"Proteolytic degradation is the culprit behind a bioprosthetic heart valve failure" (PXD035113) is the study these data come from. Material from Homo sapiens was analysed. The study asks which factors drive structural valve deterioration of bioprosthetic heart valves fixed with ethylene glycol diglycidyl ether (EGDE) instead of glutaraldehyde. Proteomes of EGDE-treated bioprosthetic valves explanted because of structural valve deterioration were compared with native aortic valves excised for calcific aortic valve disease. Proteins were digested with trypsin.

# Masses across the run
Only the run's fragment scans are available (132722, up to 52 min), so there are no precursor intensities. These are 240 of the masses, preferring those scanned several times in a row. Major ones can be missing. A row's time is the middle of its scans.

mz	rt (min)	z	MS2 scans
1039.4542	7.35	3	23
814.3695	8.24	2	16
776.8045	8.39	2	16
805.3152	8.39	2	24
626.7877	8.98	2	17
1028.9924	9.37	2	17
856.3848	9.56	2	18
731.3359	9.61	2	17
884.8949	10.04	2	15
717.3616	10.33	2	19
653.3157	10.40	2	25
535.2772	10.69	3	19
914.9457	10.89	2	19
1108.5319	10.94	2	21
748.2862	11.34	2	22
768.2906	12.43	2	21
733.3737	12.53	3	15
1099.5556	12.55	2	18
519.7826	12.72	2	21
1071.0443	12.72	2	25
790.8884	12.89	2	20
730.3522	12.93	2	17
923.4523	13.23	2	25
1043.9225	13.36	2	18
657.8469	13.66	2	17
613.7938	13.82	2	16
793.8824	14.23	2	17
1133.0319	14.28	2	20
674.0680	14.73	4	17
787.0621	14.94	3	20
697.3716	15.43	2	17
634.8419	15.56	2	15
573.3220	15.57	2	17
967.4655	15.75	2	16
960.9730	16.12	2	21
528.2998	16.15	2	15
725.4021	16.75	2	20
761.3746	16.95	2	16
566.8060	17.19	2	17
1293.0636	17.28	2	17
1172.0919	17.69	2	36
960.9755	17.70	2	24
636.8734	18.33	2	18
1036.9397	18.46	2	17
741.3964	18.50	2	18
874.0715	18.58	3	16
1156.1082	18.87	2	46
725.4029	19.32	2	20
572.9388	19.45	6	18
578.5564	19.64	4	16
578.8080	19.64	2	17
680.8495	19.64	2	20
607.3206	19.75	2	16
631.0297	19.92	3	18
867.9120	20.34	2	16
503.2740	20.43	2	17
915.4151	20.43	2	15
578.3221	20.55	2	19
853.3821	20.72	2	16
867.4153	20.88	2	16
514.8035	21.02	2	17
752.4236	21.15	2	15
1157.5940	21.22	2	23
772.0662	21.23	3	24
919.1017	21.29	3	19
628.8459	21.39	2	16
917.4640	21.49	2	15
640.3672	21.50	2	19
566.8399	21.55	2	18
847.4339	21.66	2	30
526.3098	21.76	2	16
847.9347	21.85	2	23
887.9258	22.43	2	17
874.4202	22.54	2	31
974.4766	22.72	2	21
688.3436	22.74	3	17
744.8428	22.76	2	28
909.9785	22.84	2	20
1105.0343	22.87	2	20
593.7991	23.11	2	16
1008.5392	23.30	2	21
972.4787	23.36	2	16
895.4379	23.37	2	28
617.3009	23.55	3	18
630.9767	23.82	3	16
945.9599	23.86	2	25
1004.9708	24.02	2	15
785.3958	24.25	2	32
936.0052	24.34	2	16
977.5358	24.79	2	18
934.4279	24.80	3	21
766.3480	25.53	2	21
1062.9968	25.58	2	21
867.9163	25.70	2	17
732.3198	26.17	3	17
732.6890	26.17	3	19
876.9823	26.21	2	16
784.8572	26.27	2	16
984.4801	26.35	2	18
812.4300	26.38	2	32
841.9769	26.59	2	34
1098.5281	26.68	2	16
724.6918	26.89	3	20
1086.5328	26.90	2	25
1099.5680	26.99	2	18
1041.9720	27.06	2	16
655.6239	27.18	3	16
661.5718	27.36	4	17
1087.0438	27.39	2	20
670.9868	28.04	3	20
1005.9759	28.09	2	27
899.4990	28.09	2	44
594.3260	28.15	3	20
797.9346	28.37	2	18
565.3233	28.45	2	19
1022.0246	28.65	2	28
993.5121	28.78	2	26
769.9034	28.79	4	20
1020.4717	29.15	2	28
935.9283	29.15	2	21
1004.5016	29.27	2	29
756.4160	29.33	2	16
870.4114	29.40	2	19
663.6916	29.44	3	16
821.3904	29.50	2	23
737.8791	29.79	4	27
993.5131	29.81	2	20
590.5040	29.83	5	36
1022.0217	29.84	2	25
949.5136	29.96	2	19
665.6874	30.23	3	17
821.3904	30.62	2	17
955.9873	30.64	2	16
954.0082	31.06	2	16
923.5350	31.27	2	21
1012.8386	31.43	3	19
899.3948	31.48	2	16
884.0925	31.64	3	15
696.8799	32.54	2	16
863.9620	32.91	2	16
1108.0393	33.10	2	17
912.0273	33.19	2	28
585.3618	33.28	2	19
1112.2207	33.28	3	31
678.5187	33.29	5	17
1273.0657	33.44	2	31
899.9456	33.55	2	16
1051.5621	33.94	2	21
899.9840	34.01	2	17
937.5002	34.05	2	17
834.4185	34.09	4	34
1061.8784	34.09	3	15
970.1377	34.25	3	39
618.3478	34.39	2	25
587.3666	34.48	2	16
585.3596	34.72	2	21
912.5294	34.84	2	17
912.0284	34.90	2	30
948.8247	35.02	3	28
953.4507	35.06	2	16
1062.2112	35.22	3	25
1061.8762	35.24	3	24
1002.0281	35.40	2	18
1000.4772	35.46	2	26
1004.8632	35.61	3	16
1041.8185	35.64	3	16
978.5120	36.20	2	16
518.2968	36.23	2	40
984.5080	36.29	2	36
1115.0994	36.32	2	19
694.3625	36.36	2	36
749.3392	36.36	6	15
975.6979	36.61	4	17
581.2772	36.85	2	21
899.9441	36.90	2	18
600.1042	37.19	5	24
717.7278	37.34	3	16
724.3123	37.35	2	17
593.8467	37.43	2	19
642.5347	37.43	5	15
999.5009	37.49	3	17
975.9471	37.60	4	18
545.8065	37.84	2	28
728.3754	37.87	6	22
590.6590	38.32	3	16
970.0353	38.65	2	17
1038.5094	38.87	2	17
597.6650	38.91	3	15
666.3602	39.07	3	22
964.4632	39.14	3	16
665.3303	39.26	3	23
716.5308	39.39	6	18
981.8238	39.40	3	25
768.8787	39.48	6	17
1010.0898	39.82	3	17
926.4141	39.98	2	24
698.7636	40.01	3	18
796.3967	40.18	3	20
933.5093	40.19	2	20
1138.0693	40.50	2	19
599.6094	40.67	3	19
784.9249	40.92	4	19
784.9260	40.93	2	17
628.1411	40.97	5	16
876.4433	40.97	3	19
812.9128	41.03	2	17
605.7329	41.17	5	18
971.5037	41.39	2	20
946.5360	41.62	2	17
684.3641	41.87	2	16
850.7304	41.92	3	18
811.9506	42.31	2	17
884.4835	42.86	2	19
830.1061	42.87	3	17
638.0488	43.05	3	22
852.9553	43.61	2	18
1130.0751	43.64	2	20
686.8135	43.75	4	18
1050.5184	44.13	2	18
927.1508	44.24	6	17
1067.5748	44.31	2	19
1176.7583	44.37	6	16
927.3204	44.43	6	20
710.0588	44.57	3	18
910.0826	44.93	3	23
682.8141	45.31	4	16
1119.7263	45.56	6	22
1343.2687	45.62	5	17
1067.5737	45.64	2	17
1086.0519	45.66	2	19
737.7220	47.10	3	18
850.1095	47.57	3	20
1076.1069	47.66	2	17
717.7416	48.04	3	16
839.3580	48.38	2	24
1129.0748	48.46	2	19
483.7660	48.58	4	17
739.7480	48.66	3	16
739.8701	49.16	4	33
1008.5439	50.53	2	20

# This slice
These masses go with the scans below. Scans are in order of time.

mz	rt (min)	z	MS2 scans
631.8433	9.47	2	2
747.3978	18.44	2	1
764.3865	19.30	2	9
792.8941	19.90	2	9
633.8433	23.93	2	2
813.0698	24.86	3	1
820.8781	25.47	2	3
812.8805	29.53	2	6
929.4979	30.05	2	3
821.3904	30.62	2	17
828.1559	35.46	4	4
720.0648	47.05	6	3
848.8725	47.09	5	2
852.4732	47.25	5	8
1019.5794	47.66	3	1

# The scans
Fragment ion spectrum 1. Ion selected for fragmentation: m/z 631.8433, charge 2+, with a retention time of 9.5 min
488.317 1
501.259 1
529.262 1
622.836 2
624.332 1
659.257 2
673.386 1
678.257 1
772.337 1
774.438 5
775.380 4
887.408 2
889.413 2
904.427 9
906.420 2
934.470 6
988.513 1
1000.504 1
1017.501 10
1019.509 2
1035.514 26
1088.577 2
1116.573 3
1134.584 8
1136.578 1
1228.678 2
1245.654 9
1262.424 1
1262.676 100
Possible sequences: {"KVTC(cam)TNAELVK": "99%"}
Annotation:
622.836	prec-H2O++
673.386	y_6+
774.438	y_7+
775.380	b_7+
904.427	b_8+
934.470	y_8+
1017.501	b_9+
1035.514	y_9+
1088.577	a_10+
1116.573	b_10+
1134.584	y_10+
1262.676	prec+

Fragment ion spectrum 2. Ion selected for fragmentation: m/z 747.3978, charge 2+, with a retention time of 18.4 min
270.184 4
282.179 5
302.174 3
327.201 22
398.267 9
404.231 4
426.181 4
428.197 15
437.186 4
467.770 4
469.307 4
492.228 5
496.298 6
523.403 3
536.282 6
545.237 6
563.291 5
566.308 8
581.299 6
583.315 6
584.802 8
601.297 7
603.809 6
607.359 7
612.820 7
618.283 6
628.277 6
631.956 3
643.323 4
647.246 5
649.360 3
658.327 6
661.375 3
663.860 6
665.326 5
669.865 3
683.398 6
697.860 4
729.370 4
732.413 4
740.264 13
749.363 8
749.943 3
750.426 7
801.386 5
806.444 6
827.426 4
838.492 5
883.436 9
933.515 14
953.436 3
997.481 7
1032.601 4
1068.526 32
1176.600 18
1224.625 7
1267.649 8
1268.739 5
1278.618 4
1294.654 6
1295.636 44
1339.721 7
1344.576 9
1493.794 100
Possible sequences: {"VVAGVANALAH(ox)RYH": "30%", "another sequence or form": "70%"}
Annotation:
270.184	b_3+
327.201	b_4+
612.820	y_11++
669.865	b_13++
697.860	y_13++
883.436	y_7+
997.481	y_8+
1068.526	y_9+
1224.625	y_11+
1278.618	y_12-NH3+
1295.636	y_12+
1493.794	prec+

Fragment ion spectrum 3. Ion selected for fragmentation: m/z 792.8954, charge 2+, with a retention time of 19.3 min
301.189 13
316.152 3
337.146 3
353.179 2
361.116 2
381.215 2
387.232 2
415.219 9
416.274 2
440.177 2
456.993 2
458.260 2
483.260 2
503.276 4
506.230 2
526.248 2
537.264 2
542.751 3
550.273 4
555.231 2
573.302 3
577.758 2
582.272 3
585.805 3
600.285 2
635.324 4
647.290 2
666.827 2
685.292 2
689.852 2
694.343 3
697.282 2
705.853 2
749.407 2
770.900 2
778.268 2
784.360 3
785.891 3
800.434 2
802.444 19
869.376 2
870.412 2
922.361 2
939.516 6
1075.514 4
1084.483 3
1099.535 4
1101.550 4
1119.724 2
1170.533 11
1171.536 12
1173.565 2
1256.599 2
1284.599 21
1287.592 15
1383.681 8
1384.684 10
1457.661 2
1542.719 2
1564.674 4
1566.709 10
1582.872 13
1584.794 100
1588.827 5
Possible sequences: none found

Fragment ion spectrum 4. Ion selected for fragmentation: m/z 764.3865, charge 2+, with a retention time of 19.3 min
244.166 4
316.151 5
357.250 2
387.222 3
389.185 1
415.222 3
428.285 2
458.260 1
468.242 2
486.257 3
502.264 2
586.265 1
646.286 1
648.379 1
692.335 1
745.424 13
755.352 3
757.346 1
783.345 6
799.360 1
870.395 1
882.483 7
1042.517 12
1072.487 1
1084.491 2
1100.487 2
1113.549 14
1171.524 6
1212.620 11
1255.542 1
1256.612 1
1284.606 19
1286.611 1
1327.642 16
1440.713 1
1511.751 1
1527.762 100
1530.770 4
Possible sequences: {"SIDVAC(cam)HPGYALPK": "99%"}
Annotation:
244.166	y_2+
316.151	b_3+
357.250	y_3+
387.222	a_4+
389.185	PGYA internal
415.222	b_4+
428.285	y_4+
458.260	a_5+
468.242	b_5-H2O+
486.257	b_5+
502.264	PGYAL internal
586.265	b_11++
646.286	b_6+
648.379	y_6+
745.424	y_7+
755.352	a_7+
783.345	b_7+
882.483	y_8+
1042.517	y_9+
1072.487	a_10+
1100.487	b_10+
1113.549	y_10+
1171.524	b_11+
1212.620	y_11+
1256.612	a_12+
1284.606	b_12+
1327.642	y_12+
1527.762	prec+

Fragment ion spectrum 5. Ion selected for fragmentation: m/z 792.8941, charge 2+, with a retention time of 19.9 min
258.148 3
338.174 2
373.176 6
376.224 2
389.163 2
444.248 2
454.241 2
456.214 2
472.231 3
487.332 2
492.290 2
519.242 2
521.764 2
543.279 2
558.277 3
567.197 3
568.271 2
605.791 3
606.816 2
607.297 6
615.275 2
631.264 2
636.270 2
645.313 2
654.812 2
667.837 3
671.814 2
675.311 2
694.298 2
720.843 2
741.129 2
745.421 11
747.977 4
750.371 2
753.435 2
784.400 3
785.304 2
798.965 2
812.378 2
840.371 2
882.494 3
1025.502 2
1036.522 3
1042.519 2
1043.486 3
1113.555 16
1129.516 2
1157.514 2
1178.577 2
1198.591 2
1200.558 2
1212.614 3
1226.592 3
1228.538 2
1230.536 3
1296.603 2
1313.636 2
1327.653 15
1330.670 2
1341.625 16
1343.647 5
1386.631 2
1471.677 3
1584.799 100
Against scan 4, the neutral mass is about 57.02 Da heavier. Shared peaks include scan 4's y_7+, y_8+, y_9+, y_10+, y_11+ and y_12+. Moved by the same mass: that scan's b_3+ to 373.176, b_4+ to 472.231, b_5+ to 543.279, b_7+ to 840.371, b_10+ to 1157.514.
Possible sequences: {"(cam)-SIDVAC(cam)HPGYALPK": "55%", "another sequence or form": "45%"}
Annotation:
258.148	b_2+
373.176	b_3+
444.248	a_4+
472.231	b_4+
521.764	y_9++
543.279	b_5+
606.816	y_11++
745.421	y_7+
812.378	a_7+
840.371	b_7+
882.494	y_8+
1025.502	y_9-NH3+
1042.519	y_9+
1113.555	y_10+
1129.516	a_10+
1157.514	b_10+
1200.558	a_11+
1212.614	y_11+
1228.538	b_11+
1313.636	a_12+
1327.653	y_12+
1341.625	b_12+
1584.799	prec+

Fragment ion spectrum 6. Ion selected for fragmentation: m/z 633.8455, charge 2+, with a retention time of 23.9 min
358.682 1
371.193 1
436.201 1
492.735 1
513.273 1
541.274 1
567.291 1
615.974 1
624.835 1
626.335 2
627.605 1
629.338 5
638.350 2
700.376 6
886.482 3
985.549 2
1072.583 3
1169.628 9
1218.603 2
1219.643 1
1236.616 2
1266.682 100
Possible sequences: {"PPSVSVAPGQTAR": "99%"}
Annotation:
371.193	PSVS internal
624.835	prec-H2O++
629.338	y_6+
638.350	b_7+
700.376	y_7+
886.482	y_9+
985.549	y_10+
1072.583	y_11+
1169.628	y_12+
1266.682	prec+

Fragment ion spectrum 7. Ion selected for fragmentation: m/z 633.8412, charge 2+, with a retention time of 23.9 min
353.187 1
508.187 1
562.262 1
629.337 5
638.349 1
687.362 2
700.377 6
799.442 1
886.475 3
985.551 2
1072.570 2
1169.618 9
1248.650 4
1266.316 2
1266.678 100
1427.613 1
The same precursor as scan 6 and at about the same time. Recurring here: scan 6's b_7+, y_6+, y_7+, y_9+, y_10+, y_11+ and y_12+.
Possible sequences: {"PPSVSVAPGQTAR": "99%"}
Annotation:
629.337	y_6+
638.349	b_7+
700.377	y_7+
799.442	y_8+
886.475	y_9+
985.551	y_10+
1072.570	y_11+
1169.618	y_12+
1266.678	prec+

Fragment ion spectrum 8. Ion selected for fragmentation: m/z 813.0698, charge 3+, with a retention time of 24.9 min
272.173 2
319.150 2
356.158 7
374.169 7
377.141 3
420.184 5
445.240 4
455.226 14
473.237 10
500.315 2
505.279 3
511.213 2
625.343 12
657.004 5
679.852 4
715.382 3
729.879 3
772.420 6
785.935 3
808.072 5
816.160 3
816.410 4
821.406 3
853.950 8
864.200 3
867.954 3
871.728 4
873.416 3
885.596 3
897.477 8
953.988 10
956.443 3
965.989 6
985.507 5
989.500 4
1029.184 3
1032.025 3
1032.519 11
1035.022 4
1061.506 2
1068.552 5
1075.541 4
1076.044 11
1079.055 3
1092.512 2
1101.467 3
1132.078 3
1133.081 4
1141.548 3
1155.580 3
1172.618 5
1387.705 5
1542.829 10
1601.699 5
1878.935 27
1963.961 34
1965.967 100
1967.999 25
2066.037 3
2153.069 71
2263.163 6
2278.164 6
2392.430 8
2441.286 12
Possible sequences: {"ASQSVS(-h2o)SSYLSWYQQKPGQAPR": "10%", "ASQSVSS(-h2o)SYLSWYQQKPGQAPR": "10%", "ASQSVSSS(-h2o)YLSWYQQKPGQAPR": "10%", "ASQSVSSSYLS(-h2o)WYQQKPGQAPR": "10%", "another sequence or form": "60%"}
Same sequence; the site is what is uncertain.
Annotation (first sequence):
272.173	y_2+
356.158	b_4-H2O+
374.169	b_4+
445.240	a_5+
455.226	b_5-H2O+
473.237	b_5+
505.279	y_9++
625.343	y_6+
679.852	y_11++
1032.519	y_18++
1061.506	b_11-H2O+
1076.044	y_19++
1155.580	y_10-NH3+
1172.618	y_10+
1878.935	y_16-NH3+

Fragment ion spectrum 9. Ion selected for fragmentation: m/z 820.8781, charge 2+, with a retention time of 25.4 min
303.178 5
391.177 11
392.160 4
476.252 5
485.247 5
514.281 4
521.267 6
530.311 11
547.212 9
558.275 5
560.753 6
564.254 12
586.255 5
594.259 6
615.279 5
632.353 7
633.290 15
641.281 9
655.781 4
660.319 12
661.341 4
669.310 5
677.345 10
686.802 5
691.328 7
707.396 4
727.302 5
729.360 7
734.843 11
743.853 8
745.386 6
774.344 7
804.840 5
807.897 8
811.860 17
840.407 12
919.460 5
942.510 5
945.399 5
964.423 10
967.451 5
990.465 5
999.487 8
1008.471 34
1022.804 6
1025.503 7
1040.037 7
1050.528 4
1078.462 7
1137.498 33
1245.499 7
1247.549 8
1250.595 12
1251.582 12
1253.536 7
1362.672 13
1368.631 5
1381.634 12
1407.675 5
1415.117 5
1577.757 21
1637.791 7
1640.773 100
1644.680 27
Possible sequences: {"AGDFLEAN(-nh3)YM(ox)NLQR": "40%", "another sequence or form": "60%"}
Annotation:
303.178	y_2+
530.311	y_4+
560.753	y_9-NH3++
615.279	b_6-H2O+
633.290	b_6+
660.319	y_5-NH3+
677.345	y_5+
811.860	prec-H2O++
840.407	y_6+
964.423	b_9+
1008.471	y_8+
1137.498	y_9+
1250.595	y_10+

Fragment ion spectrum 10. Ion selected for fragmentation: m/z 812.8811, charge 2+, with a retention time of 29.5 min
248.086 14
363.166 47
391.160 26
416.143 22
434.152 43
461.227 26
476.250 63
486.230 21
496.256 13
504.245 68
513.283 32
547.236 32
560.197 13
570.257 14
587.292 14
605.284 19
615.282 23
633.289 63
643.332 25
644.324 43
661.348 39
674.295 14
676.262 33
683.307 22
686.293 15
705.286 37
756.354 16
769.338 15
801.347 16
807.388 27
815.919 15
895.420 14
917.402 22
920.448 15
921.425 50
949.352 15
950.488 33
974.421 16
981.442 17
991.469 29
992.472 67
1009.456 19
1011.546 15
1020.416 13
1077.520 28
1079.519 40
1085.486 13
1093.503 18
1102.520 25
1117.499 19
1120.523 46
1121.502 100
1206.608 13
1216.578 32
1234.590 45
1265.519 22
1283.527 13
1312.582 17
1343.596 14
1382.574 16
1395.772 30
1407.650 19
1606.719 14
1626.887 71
Possible sequences: {"AGDFLEANYMN(-nh3)LQR": "20%", "AGDFLEANYMNLQ(-nh3)R": "15%", "another sequence or form": "65%"}
Same sequence; the site is what is uncertain.
Annotation (first sequence):
363.166	a_4+
391.160	b_4+
476.250	a_5+
486.230	b_5-H2O+
496.256	y_4-NH3+
504.245	b_5+
513.283	y_4+
615.282	b_6-H2O+
633.289	b_6+
644.324	y_5+
801.347	b_8-NH3+
807.388	y_6+
921.425	y_7+
981.442	b_9+
992.472	y_8+
1121.502	y_9+
1216.578	y_10-H2O+
1234.590	y_10+

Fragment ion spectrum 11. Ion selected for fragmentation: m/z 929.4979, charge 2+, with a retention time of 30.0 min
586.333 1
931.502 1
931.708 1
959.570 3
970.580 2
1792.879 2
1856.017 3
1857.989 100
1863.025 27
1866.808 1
Possible sequences: {"MLLQATDDVLRGELQR": "60%", "another sequence or form": "40%"}
Annotation:
970.580	y_8+
1857.989	prec+

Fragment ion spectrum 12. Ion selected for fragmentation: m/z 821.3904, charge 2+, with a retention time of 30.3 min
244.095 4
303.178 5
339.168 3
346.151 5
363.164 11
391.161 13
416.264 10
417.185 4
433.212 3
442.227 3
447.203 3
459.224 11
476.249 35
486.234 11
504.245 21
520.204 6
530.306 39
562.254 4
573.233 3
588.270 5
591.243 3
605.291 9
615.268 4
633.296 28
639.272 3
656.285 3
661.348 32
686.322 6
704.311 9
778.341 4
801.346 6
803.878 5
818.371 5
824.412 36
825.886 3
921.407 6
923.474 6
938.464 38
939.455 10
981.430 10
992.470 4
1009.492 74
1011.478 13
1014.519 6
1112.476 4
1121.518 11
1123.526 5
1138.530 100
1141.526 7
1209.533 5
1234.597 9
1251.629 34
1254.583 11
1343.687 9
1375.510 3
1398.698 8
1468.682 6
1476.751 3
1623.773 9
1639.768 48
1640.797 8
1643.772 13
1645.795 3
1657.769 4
Possible sequences: {"AGDFLEANYMNLQR": "99%"}
Annotation:
244.095	b_3+
303.178	y_2+
391.161	b_4+
416.264	y_3+
433.212	GDFL internal
476.249	a_5+
486.234	b_5-H2O+
504.245	b_5+
530.306	y_4+
605.291	a_6+
615.268	b_6-H2O+
633.296	b_6+
661.348	y_5+
686.322	b_7-H2O+
704.311	b_7+
801.346	b_8-NH3+
818.371	b_8+
824.412	y_6+
921.407	y_7-NH3+
938.464	y_7+
981.430	b_9+
992.470	y_8-NH3+
1009.492	y_8+
1112.476	b_10+
1121.518	y_9-NH3+
1138.530	y_9+
1234.597	y_10-NH3+
1251.629	y_10+
1398.698	y_11+

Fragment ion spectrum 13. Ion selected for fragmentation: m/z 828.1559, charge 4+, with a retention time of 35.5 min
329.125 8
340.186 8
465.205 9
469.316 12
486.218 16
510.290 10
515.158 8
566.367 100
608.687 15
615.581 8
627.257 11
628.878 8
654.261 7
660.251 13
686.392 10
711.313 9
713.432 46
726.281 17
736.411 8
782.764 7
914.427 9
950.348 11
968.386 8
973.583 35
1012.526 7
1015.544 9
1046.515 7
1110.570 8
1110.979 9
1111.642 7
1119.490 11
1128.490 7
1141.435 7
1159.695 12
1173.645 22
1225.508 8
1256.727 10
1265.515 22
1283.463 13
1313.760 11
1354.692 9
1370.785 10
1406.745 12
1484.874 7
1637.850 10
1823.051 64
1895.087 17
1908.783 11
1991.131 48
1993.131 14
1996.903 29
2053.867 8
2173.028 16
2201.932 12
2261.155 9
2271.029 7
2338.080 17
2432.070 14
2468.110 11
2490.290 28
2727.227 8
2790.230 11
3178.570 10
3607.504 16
Possible sequences: {"SC(triox)DTPPPC(cam)PRC(cam)PAPELLGGPSVFLFPPKPK": "35%", "another sequence or form": "65%"}
Annotation:
340.186	PEL internal
469.316	y_4+
510.290	PELLG internal
566.367	y_5+
628.878	y_11++
660.251	b_11++
713.432	y_6+
973.583	y_8+
1110.979	b_21-NH3++
1119.490	b_21++
1141.435	b_10-H2O+
1159.695	y_10+
1256.727	y_11+
1313.760	y_12+
1370.785	y_13+
1823.051	y_17+
1991.131	y_19+
2053.867	b_19+
2727.227	b_25-NH3+

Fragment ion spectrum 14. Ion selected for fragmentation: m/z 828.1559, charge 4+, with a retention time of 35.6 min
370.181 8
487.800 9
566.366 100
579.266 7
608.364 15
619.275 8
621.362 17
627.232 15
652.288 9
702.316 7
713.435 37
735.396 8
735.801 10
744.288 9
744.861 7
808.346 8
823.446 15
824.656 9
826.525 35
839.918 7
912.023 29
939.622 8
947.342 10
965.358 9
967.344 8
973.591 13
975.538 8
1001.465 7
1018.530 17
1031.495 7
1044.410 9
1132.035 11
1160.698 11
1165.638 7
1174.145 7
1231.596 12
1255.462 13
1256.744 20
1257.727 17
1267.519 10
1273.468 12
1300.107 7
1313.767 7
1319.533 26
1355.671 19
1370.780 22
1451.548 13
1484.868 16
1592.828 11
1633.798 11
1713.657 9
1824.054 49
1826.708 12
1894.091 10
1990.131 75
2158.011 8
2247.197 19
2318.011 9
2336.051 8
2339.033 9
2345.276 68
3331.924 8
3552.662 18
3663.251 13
Possible sequences: {"SC(triox)DTPPPC(cam)PRC(cam)PAPELLGGPSVFLFPPKPK": "30%", "another sequence or form": "70%"}
Annotation:
566.366	y_5+
608.364	y_17+++
621.362	PAPELL internal
713.435	y_6+
744.288	b_13++
826.525	y_7+
912.023	y_17++
973.591	y_8+
1256.744	y_11+
1313.767	y_12+
1370.780	y_13+
1713.657	b_15+
1894.091	y_18+

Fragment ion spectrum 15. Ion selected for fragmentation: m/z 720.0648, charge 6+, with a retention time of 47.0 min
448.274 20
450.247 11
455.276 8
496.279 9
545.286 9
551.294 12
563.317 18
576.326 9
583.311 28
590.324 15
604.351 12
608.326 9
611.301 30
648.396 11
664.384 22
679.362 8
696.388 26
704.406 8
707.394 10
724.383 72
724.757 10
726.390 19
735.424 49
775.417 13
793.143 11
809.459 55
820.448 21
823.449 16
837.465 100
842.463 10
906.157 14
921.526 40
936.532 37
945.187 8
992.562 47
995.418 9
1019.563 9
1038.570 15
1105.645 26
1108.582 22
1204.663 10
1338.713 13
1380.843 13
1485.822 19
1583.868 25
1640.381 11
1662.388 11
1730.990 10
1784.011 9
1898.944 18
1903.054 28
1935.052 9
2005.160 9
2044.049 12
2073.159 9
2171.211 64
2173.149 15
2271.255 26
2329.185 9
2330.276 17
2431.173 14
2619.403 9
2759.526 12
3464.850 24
Possible sequences: {"LLSHC(cam)LLVTLAAHLPAE(cam)FTPAVHASLDKFLASVSTVLTSK": "15%", "LLSHC(cam)LLVTLAAH(cam)LPAEFTPAVHASLDKFLASVSTVLTSK": "15%", "another sequence or form": "70%"}
Same sequence; the site is what is uncertain.
Annotation (first sequence):
448.274	y_4+
611.301	b_5+
648.396	y_6+
696.388	a_6+
724.383	b_6+
735.424	y_7+
837.465	b_7+
921.526	y_9+
936.532	b_8+
992.562	y_10+
1019.563	b_9-H2O+
1105.645	y_11+
1338.713	y_25++
1662.388	b_30++
2171.211	y_21+
3464.850	b_32-NH3+

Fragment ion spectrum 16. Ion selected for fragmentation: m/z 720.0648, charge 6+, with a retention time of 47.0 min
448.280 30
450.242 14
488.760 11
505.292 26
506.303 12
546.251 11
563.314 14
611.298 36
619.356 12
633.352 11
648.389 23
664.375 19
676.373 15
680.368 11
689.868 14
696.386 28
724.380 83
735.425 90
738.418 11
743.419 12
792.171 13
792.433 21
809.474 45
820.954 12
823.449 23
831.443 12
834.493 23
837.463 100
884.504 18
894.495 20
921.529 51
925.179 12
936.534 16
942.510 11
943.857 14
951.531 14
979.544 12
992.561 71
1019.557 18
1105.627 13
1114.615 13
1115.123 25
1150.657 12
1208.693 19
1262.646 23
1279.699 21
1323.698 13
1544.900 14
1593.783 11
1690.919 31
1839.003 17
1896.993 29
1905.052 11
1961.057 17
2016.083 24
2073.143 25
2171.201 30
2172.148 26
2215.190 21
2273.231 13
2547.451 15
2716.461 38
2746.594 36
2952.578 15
Possible sequences: {"LLSHC(cam)LLVTLAAH(cam)LPAEFTPAVHASLDKFLASVSTVLTSK": "30%", "another sequence or form": "70%"}
Annotation:
448.280	y_4+
611.298	b_5+
648.389	y_6+
696.386	a_6+
724.380	b_6+
735.425	y_7+
809.474	a_7+
834.493	y_8+
837.463	b_7+
884.504	b_16++
921.529	y_9+
936.534	b_8+
943.857	y_27+++
992.561	y_10+
1019.557	b_9-H2O+
1105.627	y_11+
1150.657	b_10+
2171.201	y_21+
2716.461	y_26+

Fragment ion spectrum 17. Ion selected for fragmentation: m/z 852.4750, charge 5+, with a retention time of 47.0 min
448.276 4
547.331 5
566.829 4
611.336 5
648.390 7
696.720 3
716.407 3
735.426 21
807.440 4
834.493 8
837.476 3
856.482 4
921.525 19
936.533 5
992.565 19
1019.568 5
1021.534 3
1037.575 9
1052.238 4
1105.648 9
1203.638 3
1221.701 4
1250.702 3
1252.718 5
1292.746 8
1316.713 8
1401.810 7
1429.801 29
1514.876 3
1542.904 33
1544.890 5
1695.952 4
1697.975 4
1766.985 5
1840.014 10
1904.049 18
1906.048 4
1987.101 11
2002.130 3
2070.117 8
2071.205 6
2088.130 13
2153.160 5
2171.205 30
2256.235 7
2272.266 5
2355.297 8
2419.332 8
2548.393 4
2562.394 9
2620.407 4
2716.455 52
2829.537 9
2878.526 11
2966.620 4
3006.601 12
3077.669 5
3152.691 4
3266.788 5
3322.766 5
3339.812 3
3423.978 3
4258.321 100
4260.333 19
Possible sequences: {"LLSHC(cam)LLVTLAAHLPAEFTPAVHASLDKFLASVSTVLTSK": "99%"}
Annotation:
448.276	y_4+
566.829	b_10-H2O++
648.390	y_6+
696.720	b_19+++
735.426	y_7+
834.493	y_8+
837.476	b_7+
921.525	y_9+
936.533	b_8+
992.565	y_10+
1019.568	b_9-H2O+
1037.575	b_9+
1105.648	y_11+
1221.701	b_11+
1252.718	y_12+
1292.746	b_12+
1316.713	b_25-H2O++
1401.810	a_13+
1429.801	b_13+
1542.904	b_14+
1695.952	y_16+
1766.985	y_17+
1840.014	b_17+
1904.049	y_18+
1906.048	b_36++
1987.101	b_18+
2070.117	b_19-H2O+
2088.130	b_19+
2171.205	y_21+
2256.235	b_21+
2272.266	y_22+
2355.297	b_22+
2419.332	y_23+
2548.393	y_24+
2716.455	y_26+
2829.537	y_27+
2878.526	b_27+
2966.620	y_28+
3006.601	b_28+
3266.788	b_30+
3322.766	y_32+
4258.321	prec+

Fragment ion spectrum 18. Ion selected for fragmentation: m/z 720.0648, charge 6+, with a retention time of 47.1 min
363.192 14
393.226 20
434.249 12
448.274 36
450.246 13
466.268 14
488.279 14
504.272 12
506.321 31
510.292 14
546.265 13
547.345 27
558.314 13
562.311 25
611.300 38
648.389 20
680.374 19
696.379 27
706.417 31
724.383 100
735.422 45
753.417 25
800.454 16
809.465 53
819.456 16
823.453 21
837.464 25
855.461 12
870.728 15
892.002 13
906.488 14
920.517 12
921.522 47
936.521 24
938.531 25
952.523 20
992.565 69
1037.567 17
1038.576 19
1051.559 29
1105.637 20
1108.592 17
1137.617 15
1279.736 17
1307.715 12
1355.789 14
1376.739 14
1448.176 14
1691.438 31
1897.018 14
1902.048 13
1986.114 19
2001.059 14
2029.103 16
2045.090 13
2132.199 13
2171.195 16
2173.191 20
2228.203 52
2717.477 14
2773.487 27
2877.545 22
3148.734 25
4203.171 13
Possible sequences: {"LLSHC(cam)LLVTLAAH(cam)LPAEFTPAVHASLDKFLASVSTVLTSK": "35%", "another sequence or form": "65%"}
Annotation:
448.274	y_4+
450.246	LAAH(cam) internal
488.279	y_10-NH3++
510.292	b_9-H2O++
547.345	y_5+
611.300	b_5+
648.389	y_6+
696.379	a_6+
724.383	b_6+
735.422	y_7+
800.454	b_14++
809.465	a_7+
819.456	b_7-H2O+
837.464	b_7+
921.522	y_9+
936.521	b_8+
952.523	y_18++
992.565	y_10+
1037.567	b_9+
1038.576	b_9+ isotope
1105.637	y_11+
1108.592	b_30+++
1897.018	b_17+
1986.114	y_19-NH3+
2045.090	y_38++
2171.195	y_21+

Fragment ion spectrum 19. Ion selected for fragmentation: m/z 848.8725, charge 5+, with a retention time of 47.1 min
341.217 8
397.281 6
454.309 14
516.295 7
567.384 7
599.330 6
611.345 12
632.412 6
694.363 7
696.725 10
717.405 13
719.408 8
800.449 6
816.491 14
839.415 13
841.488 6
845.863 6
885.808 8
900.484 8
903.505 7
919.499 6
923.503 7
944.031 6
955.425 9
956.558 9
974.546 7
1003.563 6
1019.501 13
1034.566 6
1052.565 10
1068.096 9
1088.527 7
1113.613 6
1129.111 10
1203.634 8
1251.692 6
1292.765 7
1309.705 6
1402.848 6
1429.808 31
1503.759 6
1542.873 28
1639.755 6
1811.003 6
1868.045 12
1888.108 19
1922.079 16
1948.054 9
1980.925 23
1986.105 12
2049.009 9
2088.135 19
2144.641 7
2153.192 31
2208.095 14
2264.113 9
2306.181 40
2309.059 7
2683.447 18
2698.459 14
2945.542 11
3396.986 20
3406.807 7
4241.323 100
Possible sequences: {"LLSHC(cam)LLVTLAAHLPAEFTPAVHASLDKFLASVSTVLT(-h2o)SK": "10%", "LLSHC(cam)LLVTLAAHLPAEFTPAVHASLDKFLASVST(-h2o)VLTSK": "10%", "LLSHC(cam)LLVTLAAHLPAEFTPAVHASLDKFLASVSTVLTS(-h2o)K": "10%", "LLSHC(cam)LLVTLAAHLPAEFTPAVHASLDKFLASVS(-h2o)TVLTSK": "5%", "another sequence or form": "65%"}
Same sequence; the site is what is uncertain.
Annotation (first sequence):
611.345	b_11++
696.725	b_19+++
717.405	y_7+
816.491	y_8+
903.505	y_9+
956.558	y_10-H2O+
974.546	y_10+
1068.096	y_21-H2O++
1292.765	b_12+
1309.705	y_37+++
1429.808	b_13+
1542.873	b_14+
1868.045	y_18-H2O+
2088.135	b_19+
2153.192	y_21+
2698.459	y_26+
3406.807	b_32-H2O+

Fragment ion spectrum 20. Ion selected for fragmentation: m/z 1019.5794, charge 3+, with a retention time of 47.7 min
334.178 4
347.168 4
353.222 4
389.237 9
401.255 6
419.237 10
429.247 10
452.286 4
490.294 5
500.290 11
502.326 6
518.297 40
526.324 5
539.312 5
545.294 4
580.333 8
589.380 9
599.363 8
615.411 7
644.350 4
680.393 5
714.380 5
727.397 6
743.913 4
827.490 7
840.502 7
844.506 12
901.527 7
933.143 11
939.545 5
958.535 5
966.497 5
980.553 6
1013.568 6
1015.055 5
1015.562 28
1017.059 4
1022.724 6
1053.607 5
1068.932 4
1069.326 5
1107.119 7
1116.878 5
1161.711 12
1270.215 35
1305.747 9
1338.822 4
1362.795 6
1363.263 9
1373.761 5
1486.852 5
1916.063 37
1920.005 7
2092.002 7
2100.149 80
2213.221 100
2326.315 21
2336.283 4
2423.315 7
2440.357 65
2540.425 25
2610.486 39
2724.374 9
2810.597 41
Possible sequences: {"VFSLAVNLIAIDSQVLC(cam)GAVK(cam)WLILEK": "65%", "another sequence or form": "35%"}
Annotation:
334.178	b_3+
389.237	y_3+
401.255	y_6++
429.247	b_4-H2O+
500.290	b_5-H2O+
502.326	y_4+
518.297	b_5+
599.363	b_6-H2O+
615.411	y_5+
714.380	b_7-NH3+
743.913	y_12++
844.506	b_8+
958.535	y_16++
1013.568	prec-H2O+++
1015.055	y_17++
1107.119	y_19++
1270.215	y_22++
1305.747	y_23++
1373.761	y_11+
1486.852	y_12+
1916.063	y_16+
2100.149	y_18+
2213.221	y_19+
2326.315	y_20+
2423.315	y_21-NH3+
2440.357	y_21+
2610.486	y_23+
2810.597	y_25+

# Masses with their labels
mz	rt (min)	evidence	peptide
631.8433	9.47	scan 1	KVTC(cam)TNAELVK
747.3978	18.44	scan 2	VVAGVANALAH(ox)RYH (only a guess)
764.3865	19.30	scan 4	SIDVAC(cam)HPGYALPK
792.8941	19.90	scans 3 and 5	(cam)-SIDVAC(cam)HPGYALPK (uncertain)
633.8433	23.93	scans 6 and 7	PPSVSVAPGQTAR
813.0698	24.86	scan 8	ASQSVS(-h2o)SSYLSWYQQKPGQAPR (only a guess)
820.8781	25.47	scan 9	AGDFLEAN(-nh3)YM(ox)NLQR (only a guess)
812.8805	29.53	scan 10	AGDFLEANYMN(-nh3)LQR (only a guess)
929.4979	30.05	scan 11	MLLQATDDVLRGELQR (uncertain)
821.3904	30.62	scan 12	AGDFLEANYMNLQR
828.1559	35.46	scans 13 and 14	SC(triox)DTPPPC(cam)PRC(cam)PAPELLGGPSVFLFPPKPK (only a guess)
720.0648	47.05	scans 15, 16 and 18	LLSHC(cam)LLVTLAAH(cam)LPAEFTPAVHASLDKFLASVSTVLTSK (only a guess)
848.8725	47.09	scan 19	LLSHC(cam)LLVTLAAHLPAEFTPAVHASLDKFLASVSTVLT(-h2o)SK (only a guess)
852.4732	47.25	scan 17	LLSHC(cam)LLVTLAAHLPAEFTPAVHASLDKFLASVSTVLTSK
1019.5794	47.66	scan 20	VFSLAVNLIAIDSQVLC(cam)GAVK(cam)WLILEK (uncertain)